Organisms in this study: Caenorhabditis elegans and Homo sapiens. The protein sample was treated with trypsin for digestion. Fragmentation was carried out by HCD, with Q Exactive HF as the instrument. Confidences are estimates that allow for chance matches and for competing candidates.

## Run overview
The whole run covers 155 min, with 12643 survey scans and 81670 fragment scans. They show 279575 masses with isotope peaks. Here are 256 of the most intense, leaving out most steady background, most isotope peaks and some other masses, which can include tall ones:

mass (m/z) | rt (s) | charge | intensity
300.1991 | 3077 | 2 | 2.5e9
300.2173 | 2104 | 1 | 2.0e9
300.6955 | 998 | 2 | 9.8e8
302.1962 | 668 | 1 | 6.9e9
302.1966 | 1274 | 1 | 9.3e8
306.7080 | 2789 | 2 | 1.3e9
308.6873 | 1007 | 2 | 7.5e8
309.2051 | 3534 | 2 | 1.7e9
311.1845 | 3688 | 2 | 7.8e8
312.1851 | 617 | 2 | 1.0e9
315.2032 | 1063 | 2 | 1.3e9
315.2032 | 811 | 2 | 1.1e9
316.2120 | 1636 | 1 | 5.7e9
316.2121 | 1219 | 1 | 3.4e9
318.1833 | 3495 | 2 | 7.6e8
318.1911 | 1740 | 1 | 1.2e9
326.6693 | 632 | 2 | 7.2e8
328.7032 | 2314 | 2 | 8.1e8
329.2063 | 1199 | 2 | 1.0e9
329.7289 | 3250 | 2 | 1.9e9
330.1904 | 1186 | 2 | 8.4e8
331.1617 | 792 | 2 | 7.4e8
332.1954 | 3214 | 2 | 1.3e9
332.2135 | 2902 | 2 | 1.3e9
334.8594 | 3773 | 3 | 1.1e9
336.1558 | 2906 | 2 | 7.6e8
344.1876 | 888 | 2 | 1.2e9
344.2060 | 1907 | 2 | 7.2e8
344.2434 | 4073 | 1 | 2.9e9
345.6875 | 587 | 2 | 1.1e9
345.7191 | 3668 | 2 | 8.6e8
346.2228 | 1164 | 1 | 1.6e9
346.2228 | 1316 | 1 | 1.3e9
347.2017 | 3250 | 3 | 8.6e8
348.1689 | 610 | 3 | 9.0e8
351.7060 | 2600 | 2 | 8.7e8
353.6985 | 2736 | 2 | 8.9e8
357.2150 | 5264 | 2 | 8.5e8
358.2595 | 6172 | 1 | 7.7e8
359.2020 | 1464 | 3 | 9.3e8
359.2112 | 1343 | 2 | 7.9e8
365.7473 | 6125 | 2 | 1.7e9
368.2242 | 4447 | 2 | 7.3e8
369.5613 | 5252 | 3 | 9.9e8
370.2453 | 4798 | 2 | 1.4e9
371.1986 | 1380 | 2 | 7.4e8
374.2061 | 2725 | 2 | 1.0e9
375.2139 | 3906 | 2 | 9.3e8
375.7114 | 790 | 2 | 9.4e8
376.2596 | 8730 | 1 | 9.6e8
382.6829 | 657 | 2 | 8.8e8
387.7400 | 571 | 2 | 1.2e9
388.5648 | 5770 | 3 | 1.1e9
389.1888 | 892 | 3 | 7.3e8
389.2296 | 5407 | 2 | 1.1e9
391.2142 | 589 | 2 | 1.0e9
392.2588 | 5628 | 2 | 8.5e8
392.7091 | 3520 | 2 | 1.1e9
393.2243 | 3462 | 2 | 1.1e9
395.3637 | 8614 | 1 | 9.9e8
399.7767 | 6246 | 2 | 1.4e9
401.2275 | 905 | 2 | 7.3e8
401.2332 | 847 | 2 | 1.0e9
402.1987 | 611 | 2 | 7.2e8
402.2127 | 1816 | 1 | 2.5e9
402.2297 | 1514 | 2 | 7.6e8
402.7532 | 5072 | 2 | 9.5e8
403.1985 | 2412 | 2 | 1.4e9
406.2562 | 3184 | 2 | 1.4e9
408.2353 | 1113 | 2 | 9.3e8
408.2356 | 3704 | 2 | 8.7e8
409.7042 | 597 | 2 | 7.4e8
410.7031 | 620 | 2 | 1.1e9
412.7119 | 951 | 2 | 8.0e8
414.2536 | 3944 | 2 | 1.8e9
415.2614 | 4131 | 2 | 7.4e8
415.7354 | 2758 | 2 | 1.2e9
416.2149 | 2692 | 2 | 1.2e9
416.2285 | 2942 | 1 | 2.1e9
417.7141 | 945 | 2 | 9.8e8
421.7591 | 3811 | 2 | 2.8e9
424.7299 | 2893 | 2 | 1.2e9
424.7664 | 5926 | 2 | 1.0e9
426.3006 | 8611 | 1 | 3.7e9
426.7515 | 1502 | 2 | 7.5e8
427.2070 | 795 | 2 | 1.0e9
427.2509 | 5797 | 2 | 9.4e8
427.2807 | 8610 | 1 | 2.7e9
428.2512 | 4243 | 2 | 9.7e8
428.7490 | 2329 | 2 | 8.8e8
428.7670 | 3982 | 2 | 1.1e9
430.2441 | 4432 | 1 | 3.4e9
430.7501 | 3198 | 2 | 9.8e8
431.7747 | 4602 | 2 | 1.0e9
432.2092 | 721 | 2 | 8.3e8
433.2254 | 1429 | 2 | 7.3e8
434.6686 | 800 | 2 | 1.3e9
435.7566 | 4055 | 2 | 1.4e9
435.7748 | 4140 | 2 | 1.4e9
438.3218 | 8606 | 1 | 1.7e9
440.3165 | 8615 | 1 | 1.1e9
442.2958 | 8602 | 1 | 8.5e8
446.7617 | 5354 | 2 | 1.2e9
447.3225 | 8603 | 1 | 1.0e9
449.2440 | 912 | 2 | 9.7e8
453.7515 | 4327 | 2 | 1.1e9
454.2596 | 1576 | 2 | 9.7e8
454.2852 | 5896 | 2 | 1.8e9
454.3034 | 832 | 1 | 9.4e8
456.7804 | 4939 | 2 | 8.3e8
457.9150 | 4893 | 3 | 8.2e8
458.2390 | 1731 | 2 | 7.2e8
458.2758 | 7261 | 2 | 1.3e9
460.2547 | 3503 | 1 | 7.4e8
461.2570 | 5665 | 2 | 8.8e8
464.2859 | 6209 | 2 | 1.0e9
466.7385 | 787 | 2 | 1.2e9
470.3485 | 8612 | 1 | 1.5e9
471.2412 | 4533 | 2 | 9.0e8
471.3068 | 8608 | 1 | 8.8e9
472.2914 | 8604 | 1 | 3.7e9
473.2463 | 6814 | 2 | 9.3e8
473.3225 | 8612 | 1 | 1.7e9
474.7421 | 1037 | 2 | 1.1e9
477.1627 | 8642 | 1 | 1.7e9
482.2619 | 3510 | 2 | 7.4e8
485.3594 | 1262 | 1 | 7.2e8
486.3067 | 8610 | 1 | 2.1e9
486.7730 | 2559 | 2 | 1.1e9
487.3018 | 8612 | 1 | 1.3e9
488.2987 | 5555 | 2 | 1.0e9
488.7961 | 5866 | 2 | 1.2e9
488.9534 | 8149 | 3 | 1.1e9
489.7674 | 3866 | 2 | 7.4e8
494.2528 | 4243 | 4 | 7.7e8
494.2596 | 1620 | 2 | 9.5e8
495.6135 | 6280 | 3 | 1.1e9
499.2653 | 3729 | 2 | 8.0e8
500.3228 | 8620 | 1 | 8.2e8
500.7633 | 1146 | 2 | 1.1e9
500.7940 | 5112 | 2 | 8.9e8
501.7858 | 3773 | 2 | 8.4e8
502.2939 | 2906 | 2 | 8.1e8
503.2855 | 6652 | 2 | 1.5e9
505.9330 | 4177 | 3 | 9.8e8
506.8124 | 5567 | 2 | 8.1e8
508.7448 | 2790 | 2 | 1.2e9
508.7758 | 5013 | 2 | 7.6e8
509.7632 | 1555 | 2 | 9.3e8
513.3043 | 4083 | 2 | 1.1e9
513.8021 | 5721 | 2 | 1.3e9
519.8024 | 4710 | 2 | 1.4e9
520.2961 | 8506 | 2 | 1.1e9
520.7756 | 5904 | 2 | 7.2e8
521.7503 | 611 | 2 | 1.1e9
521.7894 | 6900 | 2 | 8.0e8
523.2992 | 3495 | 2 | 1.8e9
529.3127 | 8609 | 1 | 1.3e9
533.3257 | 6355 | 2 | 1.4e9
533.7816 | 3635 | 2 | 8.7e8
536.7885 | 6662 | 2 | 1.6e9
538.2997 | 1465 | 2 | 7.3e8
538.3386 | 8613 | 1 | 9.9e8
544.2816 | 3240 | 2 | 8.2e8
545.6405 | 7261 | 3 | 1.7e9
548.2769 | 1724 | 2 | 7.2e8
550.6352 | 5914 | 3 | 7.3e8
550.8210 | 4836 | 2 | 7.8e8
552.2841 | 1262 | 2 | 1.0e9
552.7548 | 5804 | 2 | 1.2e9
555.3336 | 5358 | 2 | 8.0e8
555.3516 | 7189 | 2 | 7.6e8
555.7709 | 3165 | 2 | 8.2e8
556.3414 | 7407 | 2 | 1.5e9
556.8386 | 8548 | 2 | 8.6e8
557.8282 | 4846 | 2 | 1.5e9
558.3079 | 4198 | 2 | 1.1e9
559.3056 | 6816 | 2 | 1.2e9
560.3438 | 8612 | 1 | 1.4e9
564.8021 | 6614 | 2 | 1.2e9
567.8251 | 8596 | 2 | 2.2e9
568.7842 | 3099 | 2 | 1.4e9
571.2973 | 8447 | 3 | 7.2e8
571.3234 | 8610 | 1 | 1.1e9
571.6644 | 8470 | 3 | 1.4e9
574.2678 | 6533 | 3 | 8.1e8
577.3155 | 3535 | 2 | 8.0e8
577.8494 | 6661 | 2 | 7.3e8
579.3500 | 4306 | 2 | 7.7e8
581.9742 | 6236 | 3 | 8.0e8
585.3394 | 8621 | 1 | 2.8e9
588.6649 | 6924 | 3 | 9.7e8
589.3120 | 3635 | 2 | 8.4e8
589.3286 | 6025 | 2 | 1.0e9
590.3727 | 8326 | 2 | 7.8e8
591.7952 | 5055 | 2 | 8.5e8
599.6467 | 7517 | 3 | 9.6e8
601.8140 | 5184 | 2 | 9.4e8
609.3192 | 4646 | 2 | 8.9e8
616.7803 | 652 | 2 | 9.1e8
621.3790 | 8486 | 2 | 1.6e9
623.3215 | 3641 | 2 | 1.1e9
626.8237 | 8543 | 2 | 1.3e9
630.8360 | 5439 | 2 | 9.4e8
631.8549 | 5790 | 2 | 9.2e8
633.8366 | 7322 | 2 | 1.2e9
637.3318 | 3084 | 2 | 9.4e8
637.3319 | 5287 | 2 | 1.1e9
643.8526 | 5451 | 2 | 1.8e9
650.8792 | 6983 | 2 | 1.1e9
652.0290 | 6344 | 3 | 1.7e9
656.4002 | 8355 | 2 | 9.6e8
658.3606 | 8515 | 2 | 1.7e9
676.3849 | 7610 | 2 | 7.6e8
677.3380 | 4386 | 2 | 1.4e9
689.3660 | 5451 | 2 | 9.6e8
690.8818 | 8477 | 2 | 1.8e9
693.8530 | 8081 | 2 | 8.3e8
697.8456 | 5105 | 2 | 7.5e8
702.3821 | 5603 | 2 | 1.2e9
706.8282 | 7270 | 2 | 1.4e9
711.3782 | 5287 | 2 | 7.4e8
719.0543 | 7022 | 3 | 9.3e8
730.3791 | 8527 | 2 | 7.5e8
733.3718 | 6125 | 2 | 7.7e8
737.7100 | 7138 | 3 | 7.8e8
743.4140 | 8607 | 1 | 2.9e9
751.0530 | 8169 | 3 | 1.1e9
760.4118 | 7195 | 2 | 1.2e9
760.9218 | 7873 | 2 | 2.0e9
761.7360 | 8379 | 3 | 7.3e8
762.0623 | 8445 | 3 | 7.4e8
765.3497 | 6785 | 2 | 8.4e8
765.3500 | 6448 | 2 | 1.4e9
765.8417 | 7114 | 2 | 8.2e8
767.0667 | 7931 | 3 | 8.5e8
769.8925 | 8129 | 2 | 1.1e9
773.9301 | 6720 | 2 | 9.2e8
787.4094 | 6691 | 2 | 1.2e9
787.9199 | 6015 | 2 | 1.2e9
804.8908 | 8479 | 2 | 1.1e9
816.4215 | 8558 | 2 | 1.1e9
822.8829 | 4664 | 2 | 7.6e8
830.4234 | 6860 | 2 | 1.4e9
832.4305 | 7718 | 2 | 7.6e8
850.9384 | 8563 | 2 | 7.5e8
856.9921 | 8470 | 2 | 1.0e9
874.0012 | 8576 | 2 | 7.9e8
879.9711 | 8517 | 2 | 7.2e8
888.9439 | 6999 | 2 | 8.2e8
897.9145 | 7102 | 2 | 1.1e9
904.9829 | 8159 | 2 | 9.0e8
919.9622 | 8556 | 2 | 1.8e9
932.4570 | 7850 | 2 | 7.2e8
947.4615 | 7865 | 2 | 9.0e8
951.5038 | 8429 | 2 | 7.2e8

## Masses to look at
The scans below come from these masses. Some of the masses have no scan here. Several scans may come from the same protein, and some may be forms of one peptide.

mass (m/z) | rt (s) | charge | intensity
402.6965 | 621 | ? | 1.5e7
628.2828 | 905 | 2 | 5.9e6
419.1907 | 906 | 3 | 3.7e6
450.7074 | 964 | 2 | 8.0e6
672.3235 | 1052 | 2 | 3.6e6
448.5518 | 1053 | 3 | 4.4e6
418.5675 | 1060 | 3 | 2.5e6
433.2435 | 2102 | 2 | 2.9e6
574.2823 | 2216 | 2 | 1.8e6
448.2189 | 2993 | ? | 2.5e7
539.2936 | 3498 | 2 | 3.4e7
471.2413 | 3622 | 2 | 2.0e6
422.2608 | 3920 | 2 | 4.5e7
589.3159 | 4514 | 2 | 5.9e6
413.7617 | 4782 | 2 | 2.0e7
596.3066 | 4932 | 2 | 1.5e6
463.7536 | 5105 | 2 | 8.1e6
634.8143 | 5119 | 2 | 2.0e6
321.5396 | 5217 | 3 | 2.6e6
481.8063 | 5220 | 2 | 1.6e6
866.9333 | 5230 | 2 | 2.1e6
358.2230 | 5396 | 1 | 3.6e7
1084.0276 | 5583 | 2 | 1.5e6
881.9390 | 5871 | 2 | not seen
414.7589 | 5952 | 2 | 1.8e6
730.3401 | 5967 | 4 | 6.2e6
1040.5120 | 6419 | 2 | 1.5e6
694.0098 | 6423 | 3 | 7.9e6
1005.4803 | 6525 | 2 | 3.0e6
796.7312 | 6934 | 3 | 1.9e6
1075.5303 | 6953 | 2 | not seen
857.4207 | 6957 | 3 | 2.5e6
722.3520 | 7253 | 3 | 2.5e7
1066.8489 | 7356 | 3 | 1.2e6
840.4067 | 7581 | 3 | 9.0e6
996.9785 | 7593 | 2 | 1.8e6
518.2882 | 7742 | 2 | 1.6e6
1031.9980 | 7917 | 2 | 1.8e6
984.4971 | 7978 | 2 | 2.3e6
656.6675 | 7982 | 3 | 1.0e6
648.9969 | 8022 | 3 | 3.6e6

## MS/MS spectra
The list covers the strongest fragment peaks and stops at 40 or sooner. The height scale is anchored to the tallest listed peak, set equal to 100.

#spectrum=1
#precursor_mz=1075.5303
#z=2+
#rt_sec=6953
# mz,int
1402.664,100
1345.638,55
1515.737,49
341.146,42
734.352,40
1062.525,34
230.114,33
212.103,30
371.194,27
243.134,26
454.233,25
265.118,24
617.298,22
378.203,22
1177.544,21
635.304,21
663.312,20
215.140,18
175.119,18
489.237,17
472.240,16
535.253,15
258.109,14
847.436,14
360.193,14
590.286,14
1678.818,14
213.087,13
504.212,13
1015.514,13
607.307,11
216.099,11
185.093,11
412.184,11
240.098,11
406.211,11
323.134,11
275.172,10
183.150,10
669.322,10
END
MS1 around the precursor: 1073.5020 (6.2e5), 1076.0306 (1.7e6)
Fragment matches: 1402.664 = y13, 1345.638 = y12, 1515.737 = y14, 341.146 = int. GPAD, 734.352 = y6, 1062.525 = y9, 230.114 = int. QT, 212.103 = int. QT-H2O, 371.194 = b3, 243.134 = b2, 454.233 = b4-H2O, 265.118 = int. TY, 617.298 = b5-H2O, 378.203 = int. TYL, 1177.544 = y10, 635.304 = b5, 663.312 = y5, 215.140 = a2, 472.240 = b4, 535.253 = y4, 258.109 = int. EQ, 847.436 = y7, 360.193 = int. TYL-H2O, 1678.818 = y15, 607.307 = a5, 216.099 = int. SQ, 240.098 = int. EQ-H2O, 406.211 = y3, 275.172 = y2
ID: IEQTYLGPADSQLAQEMQK
How sure: almost certain, 99%

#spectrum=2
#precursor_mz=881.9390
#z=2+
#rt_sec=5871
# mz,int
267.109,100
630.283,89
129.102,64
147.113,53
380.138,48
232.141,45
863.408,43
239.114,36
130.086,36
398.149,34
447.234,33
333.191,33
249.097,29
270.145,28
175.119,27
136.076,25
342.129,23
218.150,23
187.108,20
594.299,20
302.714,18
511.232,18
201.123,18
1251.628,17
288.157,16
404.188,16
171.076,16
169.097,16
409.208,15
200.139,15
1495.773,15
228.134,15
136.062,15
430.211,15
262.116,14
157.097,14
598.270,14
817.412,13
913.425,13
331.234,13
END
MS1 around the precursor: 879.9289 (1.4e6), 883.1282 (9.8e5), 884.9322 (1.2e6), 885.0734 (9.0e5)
Fragment matches: 267.109 = b2, 129.102 = y1-H2O, 147.113 = y1, 380.138 = b3-H2O, 239.114 = a2, 130.086 = y1-NH3, 398.149 = b3, 249.097 = b2-H2O, 218.150 = y2, 511.232 = b4, 201.123 = y2-NH3, 200.139 = y2-H2O, 598.270 = b5, 331.234 = y3
ID: HEMLSESVQFNQLAK as its M+2 isotope
How sure: highly likely, 85%

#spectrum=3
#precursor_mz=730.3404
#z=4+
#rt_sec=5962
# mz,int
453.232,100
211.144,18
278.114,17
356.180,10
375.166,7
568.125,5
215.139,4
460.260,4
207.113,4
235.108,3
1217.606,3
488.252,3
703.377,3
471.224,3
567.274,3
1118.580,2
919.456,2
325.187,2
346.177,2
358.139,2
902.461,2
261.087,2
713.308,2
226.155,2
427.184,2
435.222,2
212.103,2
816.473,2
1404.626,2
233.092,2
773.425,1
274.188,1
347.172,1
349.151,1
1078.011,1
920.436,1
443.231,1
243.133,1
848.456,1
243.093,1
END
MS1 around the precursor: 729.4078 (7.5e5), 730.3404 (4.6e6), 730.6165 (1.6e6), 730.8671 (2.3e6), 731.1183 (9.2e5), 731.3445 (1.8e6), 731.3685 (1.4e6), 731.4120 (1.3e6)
Fragment matches: 207.113 = a2, 235.108 = b2, 703.377 = y6, 274.188 = y2, 349.151 = b3
ID: AYNADFDGDEMNGHLVQSHIAQTEVR as its M+1 isotope
How sure: about even, 55%

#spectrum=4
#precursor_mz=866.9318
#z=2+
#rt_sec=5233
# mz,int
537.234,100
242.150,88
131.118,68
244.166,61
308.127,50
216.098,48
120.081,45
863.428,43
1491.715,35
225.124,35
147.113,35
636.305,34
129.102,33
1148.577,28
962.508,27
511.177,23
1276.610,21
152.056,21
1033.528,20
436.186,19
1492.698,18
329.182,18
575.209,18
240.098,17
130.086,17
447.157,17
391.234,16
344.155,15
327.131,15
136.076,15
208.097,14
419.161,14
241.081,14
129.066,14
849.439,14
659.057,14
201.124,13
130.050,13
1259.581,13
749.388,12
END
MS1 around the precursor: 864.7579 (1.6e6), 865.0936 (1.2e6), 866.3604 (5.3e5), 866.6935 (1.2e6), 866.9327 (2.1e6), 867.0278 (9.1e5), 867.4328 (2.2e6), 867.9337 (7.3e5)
Fragment matches: 537.234 = y4, 242.150 = b2, 216.098 = int. QS, 863.428 = y7, 1491.715 = y13, 225.124 = b2-NH3, 147.113 = y1, 636.305 = y5, 129.102 = y1-H2O, 1148.577 = y10, 962.508 = y8, 1276.610 = y11, 1033.528 = y9, 436.186 = y3, 329.182 = b3, 130.086 = y1-NH3, 344.155 = int. QSQ, 419.161 = y3-NH3, 201.124 = int. VT, 1259.581 = y11-NH3, 749.388 = y6
ID: LQSQQDAVNLVTQ[+0.9840]C[+57.0215]K
How sure: almost certain, 99%

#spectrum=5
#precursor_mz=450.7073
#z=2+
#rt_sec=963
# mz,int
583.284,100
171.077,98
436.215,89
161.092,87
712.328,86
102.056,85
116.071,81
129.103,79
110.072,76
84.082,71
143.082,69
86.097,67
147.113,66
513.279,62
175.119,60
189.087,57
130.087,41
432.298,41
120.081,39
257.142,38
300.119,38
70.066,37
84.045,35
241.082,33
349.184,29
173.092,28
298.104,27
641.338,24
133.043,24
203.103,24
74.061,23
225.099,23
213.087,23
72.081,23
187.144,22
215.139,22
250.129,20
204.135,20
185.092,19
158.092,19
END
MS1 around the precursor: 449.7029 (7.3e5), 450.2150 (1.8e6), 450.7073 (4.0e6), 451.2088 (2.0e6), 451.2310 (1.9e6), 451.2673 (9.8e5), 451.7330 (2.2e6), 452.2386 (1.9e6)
Fragment matches: 583.284 = y5, 171.077 = b2-H2O, 436.215 = y4, 161.092 = a2, 712.328 = y6, 102.056 = imm. E, 175.119 = y1, 189.087 = b2, 120.081 = imm. F, 300.119 = b3-H2O, 84.045 = imm. E-H2O, 349.184 = y3, 74.061 = imm. T, 158.092 = y1-NH3
ID: STEFSSSR
How sure: almost certain, 99%

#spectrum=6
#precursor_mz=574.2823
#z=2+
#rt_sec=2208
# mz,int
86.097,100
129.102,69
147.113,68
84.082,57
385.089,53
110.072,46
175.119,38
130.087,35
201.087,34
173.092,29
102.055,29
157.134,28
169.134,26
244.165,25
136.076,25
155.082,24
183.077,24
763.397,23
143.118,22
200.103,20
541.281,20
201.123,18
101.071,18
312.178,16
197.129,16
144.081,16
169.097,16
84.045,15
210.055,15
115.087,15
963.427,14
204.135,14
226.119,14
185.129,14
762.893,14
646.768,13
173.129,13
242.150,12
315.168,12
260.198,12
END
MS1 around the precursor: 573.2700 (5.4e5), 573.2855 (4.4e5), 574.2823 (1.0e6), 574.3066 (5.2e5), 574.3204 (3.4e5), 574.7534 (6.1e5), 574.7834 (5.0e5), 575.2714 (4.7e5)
Fragment matches: no ion series assigned
ID: no peptide assigned

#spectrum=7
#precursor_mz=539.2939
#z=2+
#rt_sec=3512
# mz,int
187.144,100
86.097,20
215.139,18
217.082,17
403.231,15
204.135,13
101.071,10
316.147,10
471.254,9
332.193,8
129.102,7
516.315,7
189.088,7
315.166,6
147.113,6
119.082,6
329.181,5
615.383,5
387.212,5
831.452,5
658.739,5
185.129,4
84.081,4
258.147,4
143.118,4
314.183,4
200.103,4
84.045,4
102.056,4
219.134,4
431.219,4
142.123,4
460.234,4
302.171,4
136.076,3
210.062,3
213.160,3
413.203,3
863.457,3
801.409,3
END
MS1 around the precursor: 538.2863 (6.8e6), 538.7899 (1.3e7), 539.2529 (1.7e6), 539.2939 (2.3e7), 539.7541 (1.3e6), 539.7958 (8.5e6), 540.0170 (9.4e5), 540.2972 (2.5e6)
Fragment matches: no ion series assigned
ID: none found

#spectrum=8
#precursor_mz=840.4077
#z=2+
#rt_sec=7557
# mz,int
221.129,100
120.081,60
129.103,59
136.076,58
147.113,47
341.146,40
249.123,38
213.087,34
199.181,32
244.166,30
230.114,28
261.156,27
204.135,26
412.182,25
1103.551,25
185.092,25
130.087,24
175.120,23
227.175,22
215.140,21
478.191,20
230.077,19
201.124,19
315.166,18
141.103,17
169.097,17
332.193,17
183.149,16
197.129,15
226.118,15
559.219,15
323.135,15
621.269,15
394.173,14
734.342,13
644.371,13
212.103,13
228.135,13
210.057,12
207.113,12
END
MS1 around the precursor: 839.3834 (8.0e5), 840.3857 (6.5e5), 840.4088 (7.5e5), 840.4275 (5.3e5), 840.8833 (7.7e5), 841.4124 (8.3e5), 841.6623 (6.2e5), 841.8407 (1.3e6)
Fragment matches: 221.129 = a2, 120.081 = imm. F, 129.103 = y1-H2O, 147.113 = y1, 249.123 = b2, 261.156 = y2, 1103.551 = y10, 130.087 = y1-NH3, 478.191 = b4, 315.166 = y3-NH3, 332.193 = y3, 644.371 = y6
ID: TFNDVDAC[+57.0215]IAQLANK
How sure: almost certain, 99%

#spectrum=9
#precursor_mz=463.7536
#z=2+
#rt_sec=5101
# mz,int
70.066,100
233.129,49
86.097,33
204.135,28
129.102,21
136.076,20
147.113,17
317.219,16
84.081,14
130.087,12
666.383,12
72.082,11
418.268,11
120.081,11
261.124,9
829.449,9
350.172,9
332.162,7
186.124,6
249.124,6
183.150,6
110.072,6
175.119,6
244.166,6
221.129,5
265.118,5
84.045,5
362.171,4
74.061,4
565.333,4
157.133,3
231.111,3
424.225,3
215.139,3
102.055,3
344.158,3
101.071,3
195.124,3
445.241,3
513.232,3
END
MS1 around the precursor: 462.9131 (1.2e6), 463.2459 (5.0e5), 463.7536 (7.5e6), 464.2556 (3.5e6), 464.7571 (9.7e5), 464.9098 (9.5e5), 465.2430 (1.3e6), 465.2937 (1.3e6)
Fragment matches: 70.066 = imm. P, 233.129 = a2, 86.097 = imm. L/I, 204.135 = y2, 129.102 = y1-H2O, 136.076 = imm. Y, 147.113 = y1, 317.219 = y3, 84.081 = imm. K-NH3, 130.087 = y1-NH3, 666.383 = y6, 418.268 = y4, 120.081 = imm. F, 261.124 = b2, 829.449 = y7, 350.172 = int. TFT, 332.162 = int. TFT-H2O, 186.124 = y2-H2O, 249.124 = int. TF, 221.129 = int. TF-CO, 265.118 = int. YT, 362.171 = b3, 74.061 = imm. T, 565.333 = y5, 231.111 = int. TF-H2O, 215.139 = int. TL, 344.158 = b3-H2O, 513.232 = int. YTFT
ID: PYTFTLGK
How sure: almost certain, 99%

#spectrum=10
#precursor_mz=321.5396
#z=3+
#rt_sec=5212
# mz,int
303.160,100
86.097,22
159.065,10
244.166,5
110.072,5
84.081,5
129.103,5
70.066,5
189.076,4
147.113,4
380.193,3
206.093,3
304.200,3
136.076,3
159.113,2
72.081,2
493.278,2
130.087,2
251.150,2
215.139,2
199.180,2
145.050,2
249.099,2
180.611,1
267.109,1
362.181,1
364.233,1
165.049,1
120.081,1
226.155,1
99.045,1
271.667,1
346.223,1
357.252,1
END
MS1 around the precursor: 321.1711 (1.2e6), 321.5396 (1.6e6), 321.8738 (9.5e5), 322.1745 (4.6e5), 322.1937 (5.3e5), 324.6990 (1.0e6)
Fragment matches: 86.097 = imm. L/I, 244.166 = y2, 110.072 = imm. H, 84.081 = imm. K-NH3, 129.103 = y1-H2O, 70.066 = imm. P, 147.113 = y1, 380.193 = int. LEH, 304.200 = y5++, 493.278 = b4, 130.087 = y1-NH3, 199.180 = a2, 362.181 = int. LEH-H2O, 364.233 = int. HLL, 226.155 = y2-H2O, 357.252 = y3
ID: LLEHLLPK
How sure: almost certain, 99%

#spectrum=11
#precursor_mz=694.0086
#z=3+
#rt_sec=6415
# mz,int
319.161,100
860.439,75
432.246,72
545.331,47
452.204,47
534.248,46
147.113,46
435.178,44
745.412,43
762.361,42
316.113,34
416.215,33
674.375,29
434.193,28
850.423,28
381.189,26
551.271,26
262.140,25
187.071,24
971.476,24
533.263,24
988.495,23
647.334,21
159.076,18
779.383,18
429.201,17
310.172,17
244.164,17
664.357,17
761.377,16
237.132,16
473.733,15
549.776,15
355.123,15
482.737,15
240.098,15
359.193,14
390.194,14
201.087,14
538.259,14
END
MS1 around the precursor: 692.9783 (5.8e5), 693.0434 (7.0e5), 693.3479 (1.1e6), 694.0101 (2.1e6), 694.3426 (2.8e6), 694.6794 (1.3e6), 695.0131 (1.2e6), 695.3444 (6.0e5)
Fragment matches: 319.161 = y3, 860.439 = y8, 432.246 = y4, 545.331 = y5, 452.204 = b3, 534.248 = b4-NH3, 147.113 = y1, 435.178 = b3-NH3, 745.412 = y7, 762.361 = b6-NH3, 316.113 = int. DAE, 674.375 = y6, 434.193 = b3-H2O, 850.423 = b7, 381.189 = b6-H2O++, 551.271 = b4, 262.140 = y2, 187.071 = int. DA, 971.476 = y9-NH3, 533.263 = b4-H2O, 988.495 = y9, 647.334 = b5-NH3, 159.076 = int. DA-CO, 779.383 = b6, 429.201 = int. DAEL, 664.357 = b5, 761.377 = b6-H2O, 473.733 = b8-H2O++, 549.776 = y10-H2O++, 482.737 = b8++, 390.194 = b6++, 201.087 = int. AE, 538.259 = b9-NH3++
ID: QWHVIDANQQDAELLGDK
How sure: almost certain, 99%

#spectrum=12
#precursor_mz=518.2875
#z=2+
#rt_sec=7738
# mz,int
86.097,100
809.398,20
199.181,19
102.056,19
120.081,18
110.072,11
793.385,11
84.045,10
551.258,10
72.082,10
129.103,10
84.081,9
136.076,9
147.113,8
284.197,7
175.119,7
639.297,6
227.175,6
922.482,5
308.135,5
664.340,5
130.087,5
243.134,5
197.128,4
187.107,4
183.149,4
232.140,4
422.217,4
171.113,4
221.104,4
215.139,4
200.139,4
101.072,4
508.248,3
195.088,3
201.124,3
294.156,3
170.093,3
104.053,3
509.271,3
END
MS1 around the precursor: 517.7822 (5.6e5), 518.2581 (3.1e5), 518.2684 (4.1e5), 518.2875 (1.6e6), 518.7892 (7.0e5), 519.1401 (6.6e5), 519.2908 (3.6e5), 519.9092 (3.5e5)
Fragment matches: 86.097 = imm. L/I, 809.398 = y7, 199.181 = a2, 102.056 = imm. E, 120.081 = imm. F, 84.045 = imm. E-H2O, 284.197 = b3, 175.119 = y1, 639.297 = y5, 227.175 = b2, 922.482 = y8, 232.140 = y2, 171.113 = int. LG, 508.248 = y4, 104.053 = imm. M
ID: ILGLMFEGR
How sure: almost certain, 99%

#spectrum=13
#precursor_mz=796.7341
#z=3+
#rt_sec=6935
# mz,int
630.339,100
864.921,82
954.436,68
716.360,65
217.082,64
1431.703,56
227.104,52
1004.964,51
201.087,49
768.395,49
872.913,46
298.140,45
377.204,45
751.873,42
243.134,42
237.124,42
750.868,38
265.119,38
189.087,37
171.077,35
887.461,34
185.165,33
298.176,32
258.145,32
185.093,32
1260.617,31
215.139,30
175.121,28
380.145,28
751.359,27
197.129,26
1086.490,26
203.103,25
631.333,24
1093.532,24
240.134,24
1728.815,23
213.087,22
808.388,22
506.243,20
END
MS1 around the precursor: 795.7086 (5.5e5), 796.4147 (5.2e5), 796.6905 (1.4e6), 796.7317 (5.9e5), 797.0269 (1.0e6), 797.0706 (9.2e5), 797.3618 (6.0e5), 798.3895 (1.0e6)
Fragment matches: 630.339 = y5, 864.921 = y15++, 716.360 = y12++, 1431.703 = y12, 298.140 = int. PEA, 751.873 = y13++, 887.461 = y7, 298.176 = b3-H2O, 258.145 = int. ASV, 185.093 = b2-H2O, 175.121 = y1, 203.103 = b2, 1093.532 = y20++, 240.134 = int. APA, 1728.815 = y15
ID: TTISASVPEAPANFDEKPPFNR
How sure: highly likely, 90%

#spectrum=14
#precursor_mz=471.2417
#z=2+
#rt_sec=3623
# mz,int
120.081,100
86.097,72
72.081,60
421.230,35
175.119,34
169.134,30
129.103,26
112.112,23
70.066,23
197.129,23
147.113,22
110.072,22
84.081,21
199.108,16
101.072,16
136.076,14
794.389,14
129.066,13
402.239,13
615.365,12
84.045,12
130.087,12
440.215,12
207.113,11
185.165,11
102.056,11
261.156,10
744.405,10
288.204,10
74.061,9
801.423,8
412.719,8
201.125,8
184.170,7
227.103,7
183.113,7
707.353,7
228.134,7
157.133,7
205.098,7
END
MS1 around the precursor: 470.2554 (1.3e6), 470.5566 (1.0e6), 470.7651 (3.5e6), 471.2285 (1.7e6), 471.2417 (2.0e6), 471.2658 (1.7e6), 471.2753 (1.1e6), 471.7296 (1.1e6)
Fragment matches: 120.081 = imm. F, 129.103 = y1-H2O, 70.066 = imm. P, 147.113 = y1, 84.081 = imm. K-NH3, 794.389 = y8, 402.239 = y4, 130.087 = y1-NH3, 74.061 = imm. T, 205.098 = b2
ID: FGTSFGPTK
How sure: almost certain, 99%

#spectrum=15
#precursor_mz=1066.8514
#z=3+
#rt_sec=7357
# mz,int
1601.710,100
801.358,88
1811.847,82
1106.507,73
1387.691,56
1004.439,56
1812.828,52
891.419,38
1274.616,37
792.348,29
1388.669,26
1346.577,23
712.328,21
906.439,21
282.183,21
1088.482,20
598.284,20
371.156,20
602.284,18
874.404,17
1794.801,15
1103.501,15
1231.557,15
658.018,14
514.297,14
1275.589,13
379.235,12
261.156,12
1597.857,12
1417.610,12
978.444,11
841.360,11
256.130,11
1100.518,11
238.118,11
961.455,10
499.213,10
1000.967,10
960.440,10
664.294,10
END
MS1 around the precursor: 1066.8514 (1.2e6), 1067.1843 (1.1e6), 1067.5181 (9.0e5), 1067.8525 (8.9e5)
Fragment matches: 1601.710 = y14, 801.358 = y14++, 1811.847 = y16, 1106.507 = b9, 1387.691 = b12, 1004.439 = y8, 891.419 = b7, 1274.616 = b11, 792.348 = b6, 1346.577 = y11, 712.328 = y6, 906.439 = y16++, 282.183 = int. PAI, 1088.482 = b9-H2O, 598.284 = int. PSADQV, 371.156 = int. PSAD, 602.284 = b10++, 874.404 = b7-NH3, 1794.801 = y16-NH3, 1103.501 = y9, 1231.557 = y10, 379.235 = int. PAIP, 261.156 = y2, 1417.610 = y12, 978.444 = b8, 841.360 = y7, 256.130 = int. PSA, 238.118 = int. PSA-H2O, 499.213 = int. PSADQ, 960.440 = b8-H2O, 664.294 = b5
ID: KEENYQVSQPAIPLPSADQVYESSNYNK
How sure: almost certain, 99%

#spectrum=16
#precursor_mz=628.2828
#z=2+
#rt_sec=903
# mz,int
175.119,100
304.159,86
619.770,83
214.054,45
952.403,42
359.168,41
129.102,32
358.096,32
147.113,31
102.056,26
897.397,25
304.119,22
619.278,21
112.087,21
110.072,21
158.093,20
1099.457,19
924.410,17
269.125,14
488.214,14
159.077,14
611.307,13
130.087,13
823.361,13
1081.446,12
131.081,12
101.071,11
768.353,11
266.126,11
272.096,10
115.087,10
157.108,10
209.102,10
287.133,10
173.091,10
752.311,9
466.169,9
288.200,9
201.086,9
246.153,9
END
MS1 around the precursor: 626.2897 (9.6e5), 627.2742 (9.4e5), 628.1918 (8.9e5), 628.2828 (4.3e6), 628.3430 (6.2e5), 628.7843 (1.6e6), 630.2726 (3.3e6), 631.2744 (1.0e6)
Fragment matches: 175.119 = y1, 304.159 = y2, 619.770 = precursor-NH3++, 952.403 = b8, 359.168 = b3, 102.056 = imm. E, 897.397 = y7, 619.278 = precursor-H2O++, 112.087 = imm. R-NH3, 158.093 = y1-NH3, 1099.457 = y9, 924.410 = a8, 488.214 = b4, 823.361 = b7, 1081.446 = b9, 768.353 = y6, 157.108 = y1-H2O, 287.133 = y2-NH3, 173.091 = int. TA, 201.086 = int. AE
ID: RSDEYTAEER
How sure: almost certain, 99%

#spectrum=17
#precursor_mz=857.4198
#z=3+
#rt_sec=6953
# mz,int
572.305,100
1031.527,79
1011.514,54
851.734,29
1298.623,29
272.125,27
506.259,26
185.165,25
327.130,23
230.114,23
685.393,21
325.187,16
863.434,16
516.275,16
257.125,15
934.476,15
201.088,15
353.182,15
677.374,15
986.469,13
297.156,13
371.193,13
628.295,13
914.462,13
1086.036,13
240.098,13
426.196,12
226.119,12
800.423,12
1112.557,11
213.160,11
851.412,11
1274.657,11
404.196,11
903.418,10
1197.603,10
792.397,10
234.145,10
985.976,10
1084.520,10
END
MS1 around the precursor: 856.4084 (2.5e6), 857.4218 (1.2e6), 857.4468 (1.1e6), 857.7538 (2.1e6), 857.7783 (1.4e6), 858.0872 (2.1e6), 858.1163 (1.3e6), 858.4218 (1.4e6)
Fragment matches: 572.305 = y5, 1011.514 = y9, 851.734 = precursor-NH3+++, 1298.623 = y12, 272.125 = b3, 506.259 = y9++, 327.130 = int. PND, 685.393 = y6, 257.125 = int. QQ, 201.088 = b2, 353.182 = b4-H2O, 297.156 = int. PAQ, 371.193 = b4, 628.295 = b6, 914.462 = y8, 426.196 = int. PAQE, 800.423 = y7, 1112.557 = y10, 851.412 = precursor-H2O+++, 404.196 = int. QFQ, 903.418 = b8
ID: EAAVEQFQQQIGETPNDLPAQEK
How sure: almost certain, 99%
Likely interfering peptide: VISGSQQHVNFVAATPAADNVAAFR (3+, m/z 857.45): 213.160 = b2, 677.374 = y6, 792.397 = y7, 863.434 = y8, 934.476 = y9, 1031.527 = y10, 1197.603 = b11, 1274.657 = y13

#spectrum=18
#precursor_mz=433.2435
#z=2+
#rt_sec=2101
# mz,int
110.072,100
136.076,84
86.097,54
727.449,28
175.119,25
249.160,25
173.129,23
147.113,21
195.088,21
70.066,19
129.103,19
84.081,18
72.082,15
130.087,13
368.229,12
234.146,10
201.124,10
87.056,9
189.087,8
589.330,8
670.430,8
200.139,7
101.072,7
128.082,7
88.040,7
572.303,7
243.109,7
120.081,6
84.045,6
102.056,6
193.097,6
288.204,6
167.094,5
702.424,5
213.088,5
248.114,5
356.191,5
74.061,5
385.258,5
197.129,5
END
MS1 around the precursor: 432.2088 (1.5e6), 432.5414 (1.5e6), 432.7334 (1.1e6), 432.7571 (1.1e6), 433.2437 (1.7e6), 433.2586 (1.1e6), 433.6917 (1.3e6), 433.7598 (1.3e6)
Fragment matches: 136.076 = imm. Y, 86.097 = imm. L/I, 249.160 = a2, 147.113 = y1, 129.103 = y1-H2O, 84.081 = imm. K-NH3, 130.087 = y1-NH3, 234.146 = y2, 87.056 = imm. N, 589.330 = y5, 101.072 = imm. Q, 572.303 = y5-NH3, 84.045 = imm. Q-NH3, 702.424 = y6, 356.191 = int. LQN
ID: YLQNISK
How sure: highly likely, 95%

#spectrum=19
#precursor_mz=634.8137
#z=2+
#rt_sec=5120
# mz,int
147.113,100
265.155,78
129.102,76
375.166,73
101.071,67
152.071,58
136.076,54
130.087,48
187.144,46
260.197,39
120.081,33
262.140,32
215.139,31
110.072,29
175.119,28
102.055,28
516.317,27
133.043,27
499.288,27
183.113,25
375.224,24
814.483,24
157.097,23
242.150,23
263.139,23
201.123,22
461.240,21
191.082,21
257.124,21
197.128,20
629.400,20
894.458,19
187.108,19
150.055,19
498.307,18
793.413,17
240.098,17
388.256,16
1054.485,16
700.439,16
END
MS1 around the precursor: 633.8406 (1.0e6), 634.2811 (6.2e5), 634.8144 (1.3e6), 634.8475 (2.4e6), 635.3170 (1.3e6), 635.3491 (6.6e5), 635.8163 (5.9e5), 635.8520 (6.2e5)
Fragment matches: 147.113 = y1, 129.102 = y1-H2O, 375.166 = b3, 130.087 = y1-NH3, 187.144 = a2, 120.081 = imm. F, 262.140 = y2, 215.139 = b2, 133.043 = imm. C(cam), 375.224 = y3, 197.128 = b2-H2O, 894.458 = y8, 793.413 = y7, 1054.485 = y9
ID: LTC[+57.0215]TGDFVIDK
How sure: almost certain, 99%

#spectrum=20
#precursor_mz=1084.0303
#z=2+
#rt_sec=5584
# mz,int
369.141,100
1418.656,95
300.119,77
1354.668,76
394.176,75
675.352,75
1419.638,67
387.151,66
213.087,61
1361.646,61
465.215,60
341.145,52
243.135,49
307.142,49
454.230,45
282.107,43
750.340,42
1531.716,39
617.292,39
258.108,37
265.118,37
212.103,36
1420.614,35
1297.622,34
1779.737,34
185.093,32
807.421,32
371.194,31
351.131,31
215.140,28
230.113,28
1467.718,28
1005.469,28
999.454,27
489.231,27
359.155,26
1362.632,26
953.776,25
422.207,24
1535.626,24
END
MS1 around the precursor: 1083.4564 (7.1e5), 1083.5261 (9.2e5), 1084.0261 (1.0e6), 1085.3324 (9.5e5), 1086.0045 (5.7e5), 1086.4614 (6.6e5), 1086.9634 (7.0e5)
Fragment matches: 1418.656 = y13, 1354.668 = y13-CH4SO, 1361.646 = y12, 341.145 = int. GPAD, 243.135 = b2, 454.230 = b4-H2O, 750.340 = y6, 1531.716 = y14, 617.292 = b5-H2O, 371.194 = b3, 215.140 = a2, 359.155 = int. EQT, 422.207 = y3
ID: IEQTYLGPADSQLAQEM[+15.9949]QK as its M+1 isotope
How sure: highly likely, 90%

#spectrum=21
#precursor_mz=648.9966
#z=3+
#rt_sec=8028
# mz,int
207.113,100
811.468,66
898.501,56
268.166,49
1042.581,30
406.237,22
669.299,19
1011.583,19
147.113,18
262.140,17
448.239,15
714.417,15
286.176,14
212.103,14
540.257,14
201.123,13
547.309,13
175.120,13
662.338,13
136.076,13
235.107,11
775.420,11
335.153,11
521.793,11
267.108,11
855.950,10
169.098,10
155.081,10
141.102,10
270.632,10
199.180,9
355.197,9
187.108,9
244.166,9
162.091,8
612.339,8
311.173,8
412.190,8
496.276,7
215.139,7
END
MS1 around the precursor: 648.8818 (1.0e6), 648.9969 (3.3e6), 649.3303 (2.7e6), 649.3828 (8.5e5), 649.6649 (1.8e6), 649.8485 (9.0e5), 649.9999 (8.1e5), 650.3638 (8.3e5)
Fragment matches: 207.113 = a2, 268.166 = int. PGL, 1042.581 = y10, 669.299 = int. PASFHE, 147.113 = y1, 262.140 = y2, 448.239 = y4, 540.257 = int. PASFH, 547.309 = y5, 662.338 = y6, 235.107 = b2, 775.420 = y7, 521.793 = y10++, 496.276 = int. PGLLD
ID: SFPASFHEPGLLDVSVDK
How sure: highly likely, 90%
Likely interfering peptide: ATLLSPPSLLER (2+, m/z 648.88): 175.120 = y1, 286.176 = b3, 714.417 = y6, 811.468 = y7, 898.501 = y8, 1011.583 = y9

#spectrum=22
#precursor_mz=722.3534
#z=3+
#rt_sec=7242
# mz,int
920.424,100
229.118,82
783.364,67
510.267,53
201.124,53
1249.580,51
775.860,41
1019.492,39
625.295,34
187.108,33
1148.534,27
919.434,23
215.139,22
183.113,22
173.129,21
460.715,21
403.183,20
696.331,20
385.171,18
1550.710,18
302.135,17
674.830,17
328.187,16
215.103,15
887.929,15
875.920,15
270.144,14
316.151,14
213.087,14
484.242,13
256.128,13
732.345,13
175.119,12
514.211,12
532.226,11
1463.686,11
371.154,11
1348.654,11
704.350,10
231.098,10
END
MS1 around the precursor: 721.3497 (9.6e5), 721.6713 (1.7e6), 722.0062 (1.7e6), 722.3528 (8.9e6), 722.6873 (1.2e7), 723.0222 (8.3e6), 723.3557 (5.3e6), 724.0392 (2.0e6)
Fragment matches: 920.424 = y8, 229.118 = b2, 783.364 = y7, 510.267 = y4, 201.124 = a2, 1249.580 = y11, 775.860 = y14++, 1019.492 = y9, 625.295 = y5, 187.108 = int. VS, 1148.534 = y10, 919.434 = y17++, 460.715 = y8++, 403.183 = int. SISD, 696.331 = y6, 1550.710 = y14, 302.135 = int. DVS, 674.830 = y12++, 328.187 = b3, 215.103 = int. DV, 875.920 = y16++, 316.151 = int. ISD, 213.087 = int. TE-H2O, 484.242 = b5-H2O, 732.345 = y13++, 175.119 = y1, 1463.686 = y13, 1348.654 = y12, 231.098 = int. TE
ID: LDVSSISDVTEVHSADSFTR
How sure: almost certain, 99%

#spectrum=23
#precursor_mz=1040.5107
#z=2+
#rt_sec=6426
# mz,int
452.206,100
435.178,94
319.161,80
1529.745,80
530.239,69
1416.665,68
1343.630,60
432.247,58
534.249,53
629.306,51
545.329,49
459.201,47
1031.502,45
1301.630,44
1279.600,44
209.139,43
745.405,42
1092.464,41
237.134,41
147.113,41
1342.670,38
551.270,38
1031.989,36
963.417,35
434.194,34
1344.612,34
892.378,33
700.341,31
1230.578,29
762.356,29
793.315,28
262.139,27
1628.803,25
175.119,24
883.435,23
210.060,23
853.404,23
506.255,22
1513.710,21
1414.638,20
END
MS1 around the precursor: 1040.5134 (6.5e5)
The same neutral mass as scan 11, at another charge and at about the same time. The peaks in common include scan 11's b3, b4, y1, y2, y3, y4, y5 and y7.
Fragment matches: 452.206 = b3, 435.178 = b3-NH3, 319.161 = y3, 1529.745 = y14, 1416.665 = y13, 432.247 = y4, 534.249 = b4-NH3, 545.329 = y5, 1031.502 = precursor-H2O++, 1301.630 = y12, 209.139 = int. HV-CO, 745.405 = y7, 237.134 = int. HV, 147.113 = y1, 551.270 = b4, 1031.989 = precursor-NH3++, 434.194 = b3-H2O, 1230.578 = y11, 762.356 = b6-NH3, 262.139 = y2, 1628.803 = y15, 883.435 = y16++
ID: QWHVIDANQQDAELLGDK
How sure: almost certain, 99%

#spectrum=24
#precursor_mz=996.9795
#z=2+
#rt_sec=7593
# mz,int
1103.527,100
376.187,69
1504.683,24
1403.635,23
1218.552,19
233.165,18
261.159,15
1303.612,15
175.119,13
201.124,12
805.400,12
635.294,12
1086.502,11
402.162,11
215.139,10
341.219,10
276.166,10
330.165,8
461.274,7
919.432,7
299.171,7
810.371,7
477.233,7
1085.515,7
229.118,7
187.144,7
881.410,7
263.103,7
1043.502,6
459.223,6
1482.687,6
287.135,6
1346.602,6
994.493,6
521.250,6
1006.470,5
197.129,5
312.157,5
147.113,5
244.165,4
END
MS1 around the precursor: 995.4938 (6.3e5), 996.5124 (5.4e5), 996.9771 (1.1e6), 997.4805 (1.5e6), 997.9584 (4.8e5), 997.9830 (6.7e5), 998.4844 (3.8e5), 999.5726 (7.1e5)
Fragment matches: 1103.527 = y10, 376.187 = b3, 1504.683 = y14, 1403.635 = y13, 1218.552 = y11, 233.165 = a2, 261.159 = b2, 175.119 = y1, 201.124 = int. DI-CO, 805.400 = y7, 635.294 = y5, 1086.502 = y10-NH3, 402.162 = int. TGQD, 215.139 = int. IT, 276.166 = y2, 330.165 = int. DIT, 919.432 = y8, 477.233 = int. FDIT, 1085.515 = y10-H2O, 229.118 = int. DI, 187.144 = int. IT-CO, 263.103 = int. FD, 287.135 = int. TGQ, 1346.602 = y12, 521.250 = y4, 1006.470 = y9, 197.129 = int. IT-H2O, 312.157 = int. DIT-H2O
ID: LFDITGQDPSNGLNNMTR
How sure: almost certain, 99%

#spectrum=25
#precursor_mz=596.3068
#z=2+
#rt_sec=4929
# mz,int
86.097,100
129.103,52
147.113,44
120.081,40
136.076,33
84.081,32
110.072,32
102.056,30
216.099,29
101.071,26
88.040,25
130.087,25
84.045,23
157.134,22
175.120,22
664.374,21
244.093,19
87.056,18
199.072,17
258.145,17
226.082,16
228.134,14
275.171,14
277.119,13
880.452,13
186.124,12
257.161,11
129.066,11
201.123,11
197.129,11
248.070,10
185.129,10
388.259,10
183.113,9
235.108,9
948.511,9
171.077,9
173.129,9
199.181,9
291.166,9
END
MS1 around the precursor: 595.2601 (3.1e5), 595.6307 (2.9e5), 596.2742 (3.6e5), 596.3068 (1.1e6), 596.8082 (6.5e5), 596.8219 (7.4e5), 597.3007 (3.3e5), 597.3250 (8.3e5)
Fragment matches: 86.097 = imm. L/I, 129.103 = y1-H2O, 147.113 = y1, 120.081 = imm. F, 84.081 = imm. K-NH3, 102.056 = imm. E, 216.099 = a2, 101.071 = imm. Q, 130.087 = y1-NH3, 84.045 = imm. E-H2O, 664.374 = y5, 244.093 = b2, 87.056 = a1, 258.145 = y2-NH3, 226.082 = b2-H2O, 275.171 = y2, 277.119 = int. FE, 257.161 = y2-H2O, 388.259 = y3, 948.511 = y8
ID: NENGIFEIQK
How sure: highly likely, 85%

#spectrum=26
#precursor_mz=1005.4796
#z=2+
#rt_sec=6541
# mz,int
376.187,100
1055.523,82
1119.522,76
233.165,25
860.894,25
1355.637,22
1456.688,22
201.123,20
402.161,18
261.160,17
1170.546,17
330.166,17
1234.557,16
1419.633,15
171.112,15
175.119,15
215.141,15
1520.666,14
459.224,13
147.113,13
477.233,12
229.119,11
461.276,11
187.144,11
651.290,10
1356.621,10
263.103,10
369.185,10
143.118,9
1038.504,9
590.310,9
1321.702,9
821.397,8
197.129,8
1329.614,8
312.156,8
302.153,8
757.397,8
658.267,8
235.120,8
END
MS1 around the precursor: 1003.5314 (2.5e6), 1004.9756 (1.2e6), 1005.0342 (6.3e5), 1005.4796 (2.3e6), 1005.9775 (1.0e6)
Fragment matches: 376.187 = b3, 1055.523 = y10-CH4SO, 1119.522 = y10, 233.165 = a2, 1355.637 = y13-CH4SO, 1456.688 = y14-CH4SO, 201.123 = int. DI-CO, 402.161 = int. TGQD, 261.160 = b2, 1170.546 = b11-H2O, 330.166 = int. DIT, 1234.557 = y11, 1419.633 = y13, 171.112 = int. GL, 175.119 = y1, 215.141 = int. IT, 1520.666 = y14, 477.233 = int. FDIT, 229.119 = int. DI, 187.144 = int. IT-CO, 651.290 = y5, 263.103 = int. FD, 143.118 = int. GL-CO, 590.310 = b5, 821.397 = y7, 197.129 = int. IT-H2O, 312.156 = int. DIT-H2O, 757.397 = b7-H2O
ID: LFDITGQDPSNGLNNM[+15.9949]TR as its M+1 isotope
How sure: almost certain, 99%

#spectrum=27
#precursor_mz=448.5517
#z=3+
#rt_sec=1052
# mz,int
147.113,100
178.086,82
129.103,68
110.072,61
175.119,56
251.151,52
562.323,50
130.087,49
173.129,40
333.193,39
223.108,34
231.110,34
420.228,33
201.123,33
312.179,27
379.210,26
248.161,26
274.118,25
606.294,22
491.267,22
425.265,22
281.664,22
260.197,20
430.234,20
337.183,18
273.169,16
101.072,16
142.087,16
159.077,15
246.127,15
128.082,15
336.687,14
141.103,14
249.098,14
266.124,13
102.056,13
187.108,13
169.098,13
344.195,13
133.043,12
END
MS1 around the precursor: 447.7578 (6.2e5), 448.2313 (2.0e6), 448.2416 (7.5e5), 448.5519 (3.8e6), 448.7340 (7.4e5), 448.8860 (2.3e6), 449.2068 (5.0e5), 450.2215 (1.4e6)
Fragment matches: 147.113 = y1, 129.103 = y1-H2O, 110.072 = imm. H, 251.151 = b2, 130.087 = y1-NH3, 420.228 = y3, 379.210 = b3, 606.294 = y5, 491.267 = y4, 260.197 = y2, 101.072 = imm. Q, 133.043 = imm. C(cam)
ID: LHQSTGNDAC[+57.0215]IK
How sure: almost certain, 99%

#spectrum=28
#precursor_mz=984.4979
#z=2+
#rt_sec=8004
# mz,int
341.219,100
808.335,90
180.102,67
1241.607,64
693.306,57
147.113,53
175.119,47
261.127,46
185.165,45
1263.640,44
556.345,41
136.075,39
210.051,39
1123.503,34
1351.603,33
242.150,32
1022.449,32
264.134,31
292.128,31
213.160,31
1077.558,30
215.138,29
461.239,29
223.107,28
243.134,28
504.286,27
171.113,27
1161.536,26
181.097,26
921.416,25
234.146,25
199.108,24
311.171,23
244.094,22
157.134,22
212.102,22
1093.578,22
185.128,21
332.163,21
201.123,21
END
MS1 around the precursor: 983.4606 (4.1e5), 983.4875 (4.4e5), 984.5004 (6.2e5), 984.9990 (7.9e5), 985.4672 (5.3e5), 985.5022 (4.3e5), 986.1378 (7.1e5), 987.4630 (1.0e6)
Fragment matches: 341.219 = b3, 808.335 = y8, 693.306 = y7, 147.113 = y1, 185.165 = a2, 136.075 = imm. Y, 1123.503 = y11, 1351.603 = y13, 242.150 = int. IQ, 1022.449 = y10, 264.134 = int. QY-CO, 292.128 = int. QY, 213.160 = b2, 215.138 = int. LT, 504.286 = b4, 921.416 = y9, 234.146 = y2
ID: VIQYIDLTTLN[+0.9840]GDDTASK
How sure: almost certain, 99%

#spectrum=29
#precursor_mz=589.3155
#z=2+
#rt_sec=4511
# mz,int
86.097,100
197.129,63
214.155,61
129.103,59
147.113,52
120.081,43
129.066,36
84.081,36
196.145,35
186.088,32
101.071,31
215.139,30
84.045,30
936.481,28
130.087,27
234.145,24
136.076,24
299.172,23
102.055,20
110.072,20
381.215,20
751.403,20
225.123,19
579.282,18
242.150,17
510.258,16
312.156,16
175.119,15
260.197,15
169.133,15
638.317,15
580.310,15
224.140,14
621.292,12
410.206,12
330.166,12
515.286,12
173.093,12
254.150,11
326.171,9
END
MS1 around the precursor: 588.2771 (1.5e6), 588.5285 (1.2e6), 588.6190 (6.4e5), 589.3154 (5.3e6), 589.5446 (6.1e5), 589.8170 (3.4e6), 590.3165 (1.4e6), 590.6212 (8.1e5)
Fragment matches: 86.097 = imm. L/I, 214.155 = a2, 129.103 = y1-H2O, 147.113 = y1, 120.081 = imm. F, 84.081 = imm. K-NH3, 186.088 = int. GQ, 101.071 = a1, 84.045 = imm. E-H2O, 936.481 = y8, 130.087 = y1-NH3, 234.145 = y2, 299.172 = b3, 102.055 = imm. E, 381.215 = y3, 751.403 = y6, 225.123 = b2-NH3, 242.150 = b2, 510.258 = y4, 638.317 = y5, 580.310 = precursor-H2O++, 224.140 = b2-H2O, 621.292 = y5-NH3, 410.206 = b4-NH3
ID: QIGQLQEFSK
How sure: almost certain, 99%

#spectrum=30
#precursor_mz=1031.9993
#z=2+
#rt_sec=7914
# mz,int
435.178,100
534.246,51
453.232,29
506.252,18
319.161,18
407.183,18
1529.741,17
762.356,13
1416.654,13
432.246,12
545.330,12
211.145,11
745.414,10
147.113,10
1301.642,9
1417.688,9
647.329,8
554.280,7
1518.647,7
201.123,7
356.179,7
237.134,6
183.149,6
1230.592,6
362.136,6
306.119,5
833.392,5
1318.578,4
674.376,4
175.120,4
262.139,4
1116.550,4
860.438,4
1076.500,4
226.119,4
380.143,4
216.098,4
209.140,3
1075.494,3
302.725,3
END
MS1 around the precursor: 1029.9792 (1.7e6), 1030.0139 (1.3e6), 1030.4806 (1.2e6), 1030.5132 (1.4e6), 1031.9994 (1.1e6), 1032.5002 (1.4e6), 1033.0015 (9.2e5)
Relative to scan 11, the neutral mass is about 17.02 Da lighter. Shared peaks include scan 11's y1, y2, y3, y4, y5, y6, y7 and y8. Moved by the same mass: scan 11's b3 to 435.178, b4 to 534.246, b5 to 647.329, b6 to 762.356, b7 to 833.392.
Fragment matches: 435.178 = b3, 534.246 = b4, 506.252 = a4, 319.161 = y3, 407.183 = a3, 1529.741 = y14, 762.356 = b6, 1416.654 = y13, 432.246 = y4, 545.330 = y5, 745.414 = y7, 147.113 = y1, 1301.642 = y12, 647.329 = b5, 1518.647 = b13, 237.134 = int. HV, 1230.592 = y11, 833.392 = b7, 1318.578 = b11, 674.376 = y6, 262.139 = y2, 1116.550 = y10, 860.438 = y8, 1076.500 = b9 M+1, 209.140 = int. HV-CO, 1075.494 = b9
ID: [-17.0265]-QWHVIDANQQDAELLGDK
How sure: almost certain, 99%

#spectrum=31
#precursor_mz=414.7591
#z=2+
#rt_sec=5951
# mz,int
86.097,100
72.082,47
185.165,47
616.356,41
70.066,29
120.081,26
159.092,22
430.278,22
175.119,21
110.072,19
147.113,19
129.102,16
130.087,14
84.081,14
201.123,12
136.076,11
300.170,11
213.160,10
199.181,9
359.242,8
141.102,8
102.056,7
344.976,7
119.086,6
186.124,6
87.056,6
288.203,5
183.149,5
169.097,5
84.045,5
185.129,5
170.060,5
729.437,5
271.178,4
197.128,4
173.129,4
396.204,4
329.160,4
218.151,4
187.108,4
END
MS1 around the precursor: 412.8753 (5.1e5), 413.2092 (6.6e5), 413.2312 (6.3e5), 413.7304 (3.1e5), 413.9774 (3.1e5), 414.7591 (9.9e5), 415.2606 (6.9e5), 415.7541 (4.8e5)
Fragment matches: 86.097 = imm. L/I, 72.082 = imm. V, 185.165 = a2, 616.356 = y5, 159.092 = imm. W, 430.278 = y4, 175.119 = y1, 300.170 = y5-NH3++, 213.160 = b2, 359.242 = y3, 288.203 = y2, 185.129 = int. AI, 729.437 = y6, 271.178 = y2-NH3, 329.160 = int. WAA
ID: VLWAAIR
How sure: almost certain, 99%

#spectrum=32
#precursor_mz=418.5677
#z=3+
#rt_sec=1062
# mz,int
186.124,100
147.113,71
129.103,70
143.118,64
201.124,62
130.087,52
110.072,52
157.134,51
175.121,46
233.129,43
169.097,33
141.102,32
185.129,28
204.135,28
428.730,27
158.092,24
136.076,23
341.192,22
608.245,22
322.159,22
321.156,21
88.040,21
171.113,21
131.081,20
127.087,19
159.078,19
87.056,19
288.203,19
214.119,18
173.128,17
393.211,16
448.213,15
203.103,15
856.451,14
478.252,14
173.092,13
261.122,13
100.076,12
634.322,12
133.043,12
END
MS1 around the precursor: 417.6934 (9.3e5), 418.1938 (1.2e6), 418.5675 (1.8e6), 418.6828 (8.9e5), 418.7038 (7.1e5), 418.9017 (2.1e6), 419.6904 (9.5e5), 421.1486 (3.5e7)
Fragment matches: 186.124 = a2, 147.113 = y1, 129.103 = y1-H2O, 130.087 = y1-NH3, 110.072 = imm. H, 204.135 = y2, 428.730 = y8++, 341.192 = y3, 87.056 = a1, 214.119 = b2, 393.211 = y7++, 856.451 = y8, 478.252 = y4
ID: NVAIAGHLHHGK
How sure: almost certain, 99%

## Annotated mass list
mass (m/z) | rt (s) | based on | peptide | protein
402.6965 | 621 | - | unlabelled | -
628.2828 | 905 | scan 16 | RSDEYTAEER | mrpl-13
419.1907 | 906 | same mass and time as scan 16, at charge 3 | RSDEYTAEER | mrpl-13
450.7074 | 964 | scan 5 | STEFSSSR | pqn-22
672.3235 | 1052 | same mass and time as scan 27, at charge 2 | LHQSTGNDAC[+57.0215]IK | wago-1
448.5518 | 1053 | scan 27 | LHQSTGNDAC[+57.0215]IK | wago-1
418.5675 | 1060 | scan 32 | NVAIAGHLHHGK | eftu-2
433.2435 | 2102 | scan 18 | YLQNISK | syx-5
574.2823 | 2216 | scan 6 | unlabelled | -
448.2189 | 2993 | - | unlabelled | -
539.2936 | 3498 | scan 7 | unlabelled | -
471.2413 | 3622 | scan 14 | FGTSFGPTK | pqn-22
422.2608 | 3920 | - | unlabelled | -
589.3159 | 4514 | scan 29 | QIGQLQEFSK | syx-5
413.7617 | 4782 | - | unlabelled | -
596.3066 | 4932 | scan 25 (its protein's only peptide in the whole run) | NENGIFEIQK | DNL-type domain-containing protein (Q9TXQ4) (rests on one peptide)
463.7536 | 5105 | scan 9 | PYTFTLGK | fkb-5
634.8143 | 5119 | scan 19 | LTC[+57.0215]TGDFVIDK | cpd-1
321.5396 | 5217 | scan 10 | LLEHLLPK | rfc-3
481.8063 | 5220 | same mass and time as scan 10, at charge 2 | LLEHLLPK | rfc-3
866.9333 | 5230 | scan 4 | LQSQQDAVNLVTQ[+0.9840]C[+57.0215]K | rpn-10
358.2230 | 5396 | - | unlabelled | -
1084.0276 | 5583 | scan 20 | IEQTYLGPADSQLAQEM[+15.9949]QK as its M+1 isotope | eftu-2
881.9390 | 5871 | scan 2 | HEMLSESVQFNQLAK as its M+2 isotope | syx-5
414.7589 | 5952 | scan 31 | VLWAAIR | algn-11
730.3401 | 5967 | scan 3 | AYNADFDGDEMNGHLVQSHIAQTEVR as its M+1 isotope (uncertain) | rpoa-1, if the peptide is right
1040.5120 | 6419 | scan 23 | QWHVIDANQQDAELLGDK | mrpl-13
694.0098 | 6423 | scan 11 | QWHVIDANQQDAELLGDK | mrpl-13
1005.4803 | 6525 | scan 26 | LFDITGQDPSNGLNNM[+15.9949]TR as its M+1 isotope | wago-1
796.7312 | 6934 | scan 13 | TTISASVPEAPANFDEKPPFNR | cfim-1
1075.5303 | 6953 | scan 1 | IEQTYLGPADSQLAQEMQK | eftu-2
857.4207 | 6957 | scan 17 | EAAVEQFQQQIGETPNDLPAQEK | pqn-22
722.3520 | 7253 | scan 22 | LDVSSISDVTEVHSADSFTR | F27D4.1
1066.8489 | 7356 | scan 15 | KEENYQVSQPAIPLPSADQVYESSNYNK | pqn-22
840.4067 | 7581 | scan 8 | TFNDVDAC[+57.0215]IAQLANK | rpoa-1
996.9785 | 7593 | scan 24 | LFDITGQDPSNGLNNMTR | wago-1
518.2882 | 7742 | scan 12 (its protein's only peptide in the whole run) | ILGLMFEGR | tgn-38 (rests on one peptide)
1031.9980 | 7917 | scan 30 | [-17.0265]-QWHVIDANQQDAELLGDK | mrpl-13
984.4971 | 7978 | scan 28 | VIQYIDLTTLN[+0.9840]GDDTASK | F09E5.3
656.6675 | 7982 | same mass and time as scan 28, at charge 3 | VIQYIDLTTLN[+0.9840]GDDTASK | F09E5.3
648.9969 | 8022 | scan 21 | SFPASFHEPGLLDVSVDK | Transmembrane protein (Q19393)

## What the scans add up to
- Scans 1, 20 and 32: 2 peptides of Tr-type G domain-containing protein (eftu-2, Q23463). These scans cover residues 134-145 and 453-471 of its 974 residues.
- Scans 2, 18 and 29: 3 peptides of Putative syntaxin-5 (syx-5, Q20797). These scans cover residues 138-152, 201-210 and 383-389 of its 413 residues.
- Scans 5, 14, 15 and 17: 4 peptides of Zasp-like motif domain-containing protein (pqn-22, H2KZA3). These scans cover residues 104-126, 375-383, 817-844 and 918-925 of its 1165 residues.
- Scans 11, 16, 23 and 30: 2 peptides of Ribosomal protein L13 (mrpl-13, Q95QL2). These scans cover residues 22-39 and 159-168 of its 205 residues.
- Scans 24, 26 and 27: 2 peptides of Argonaute protein wago-1 (wago-1, Q21770). These scans cover residues 38-49 and 327-344 of its 945 residues.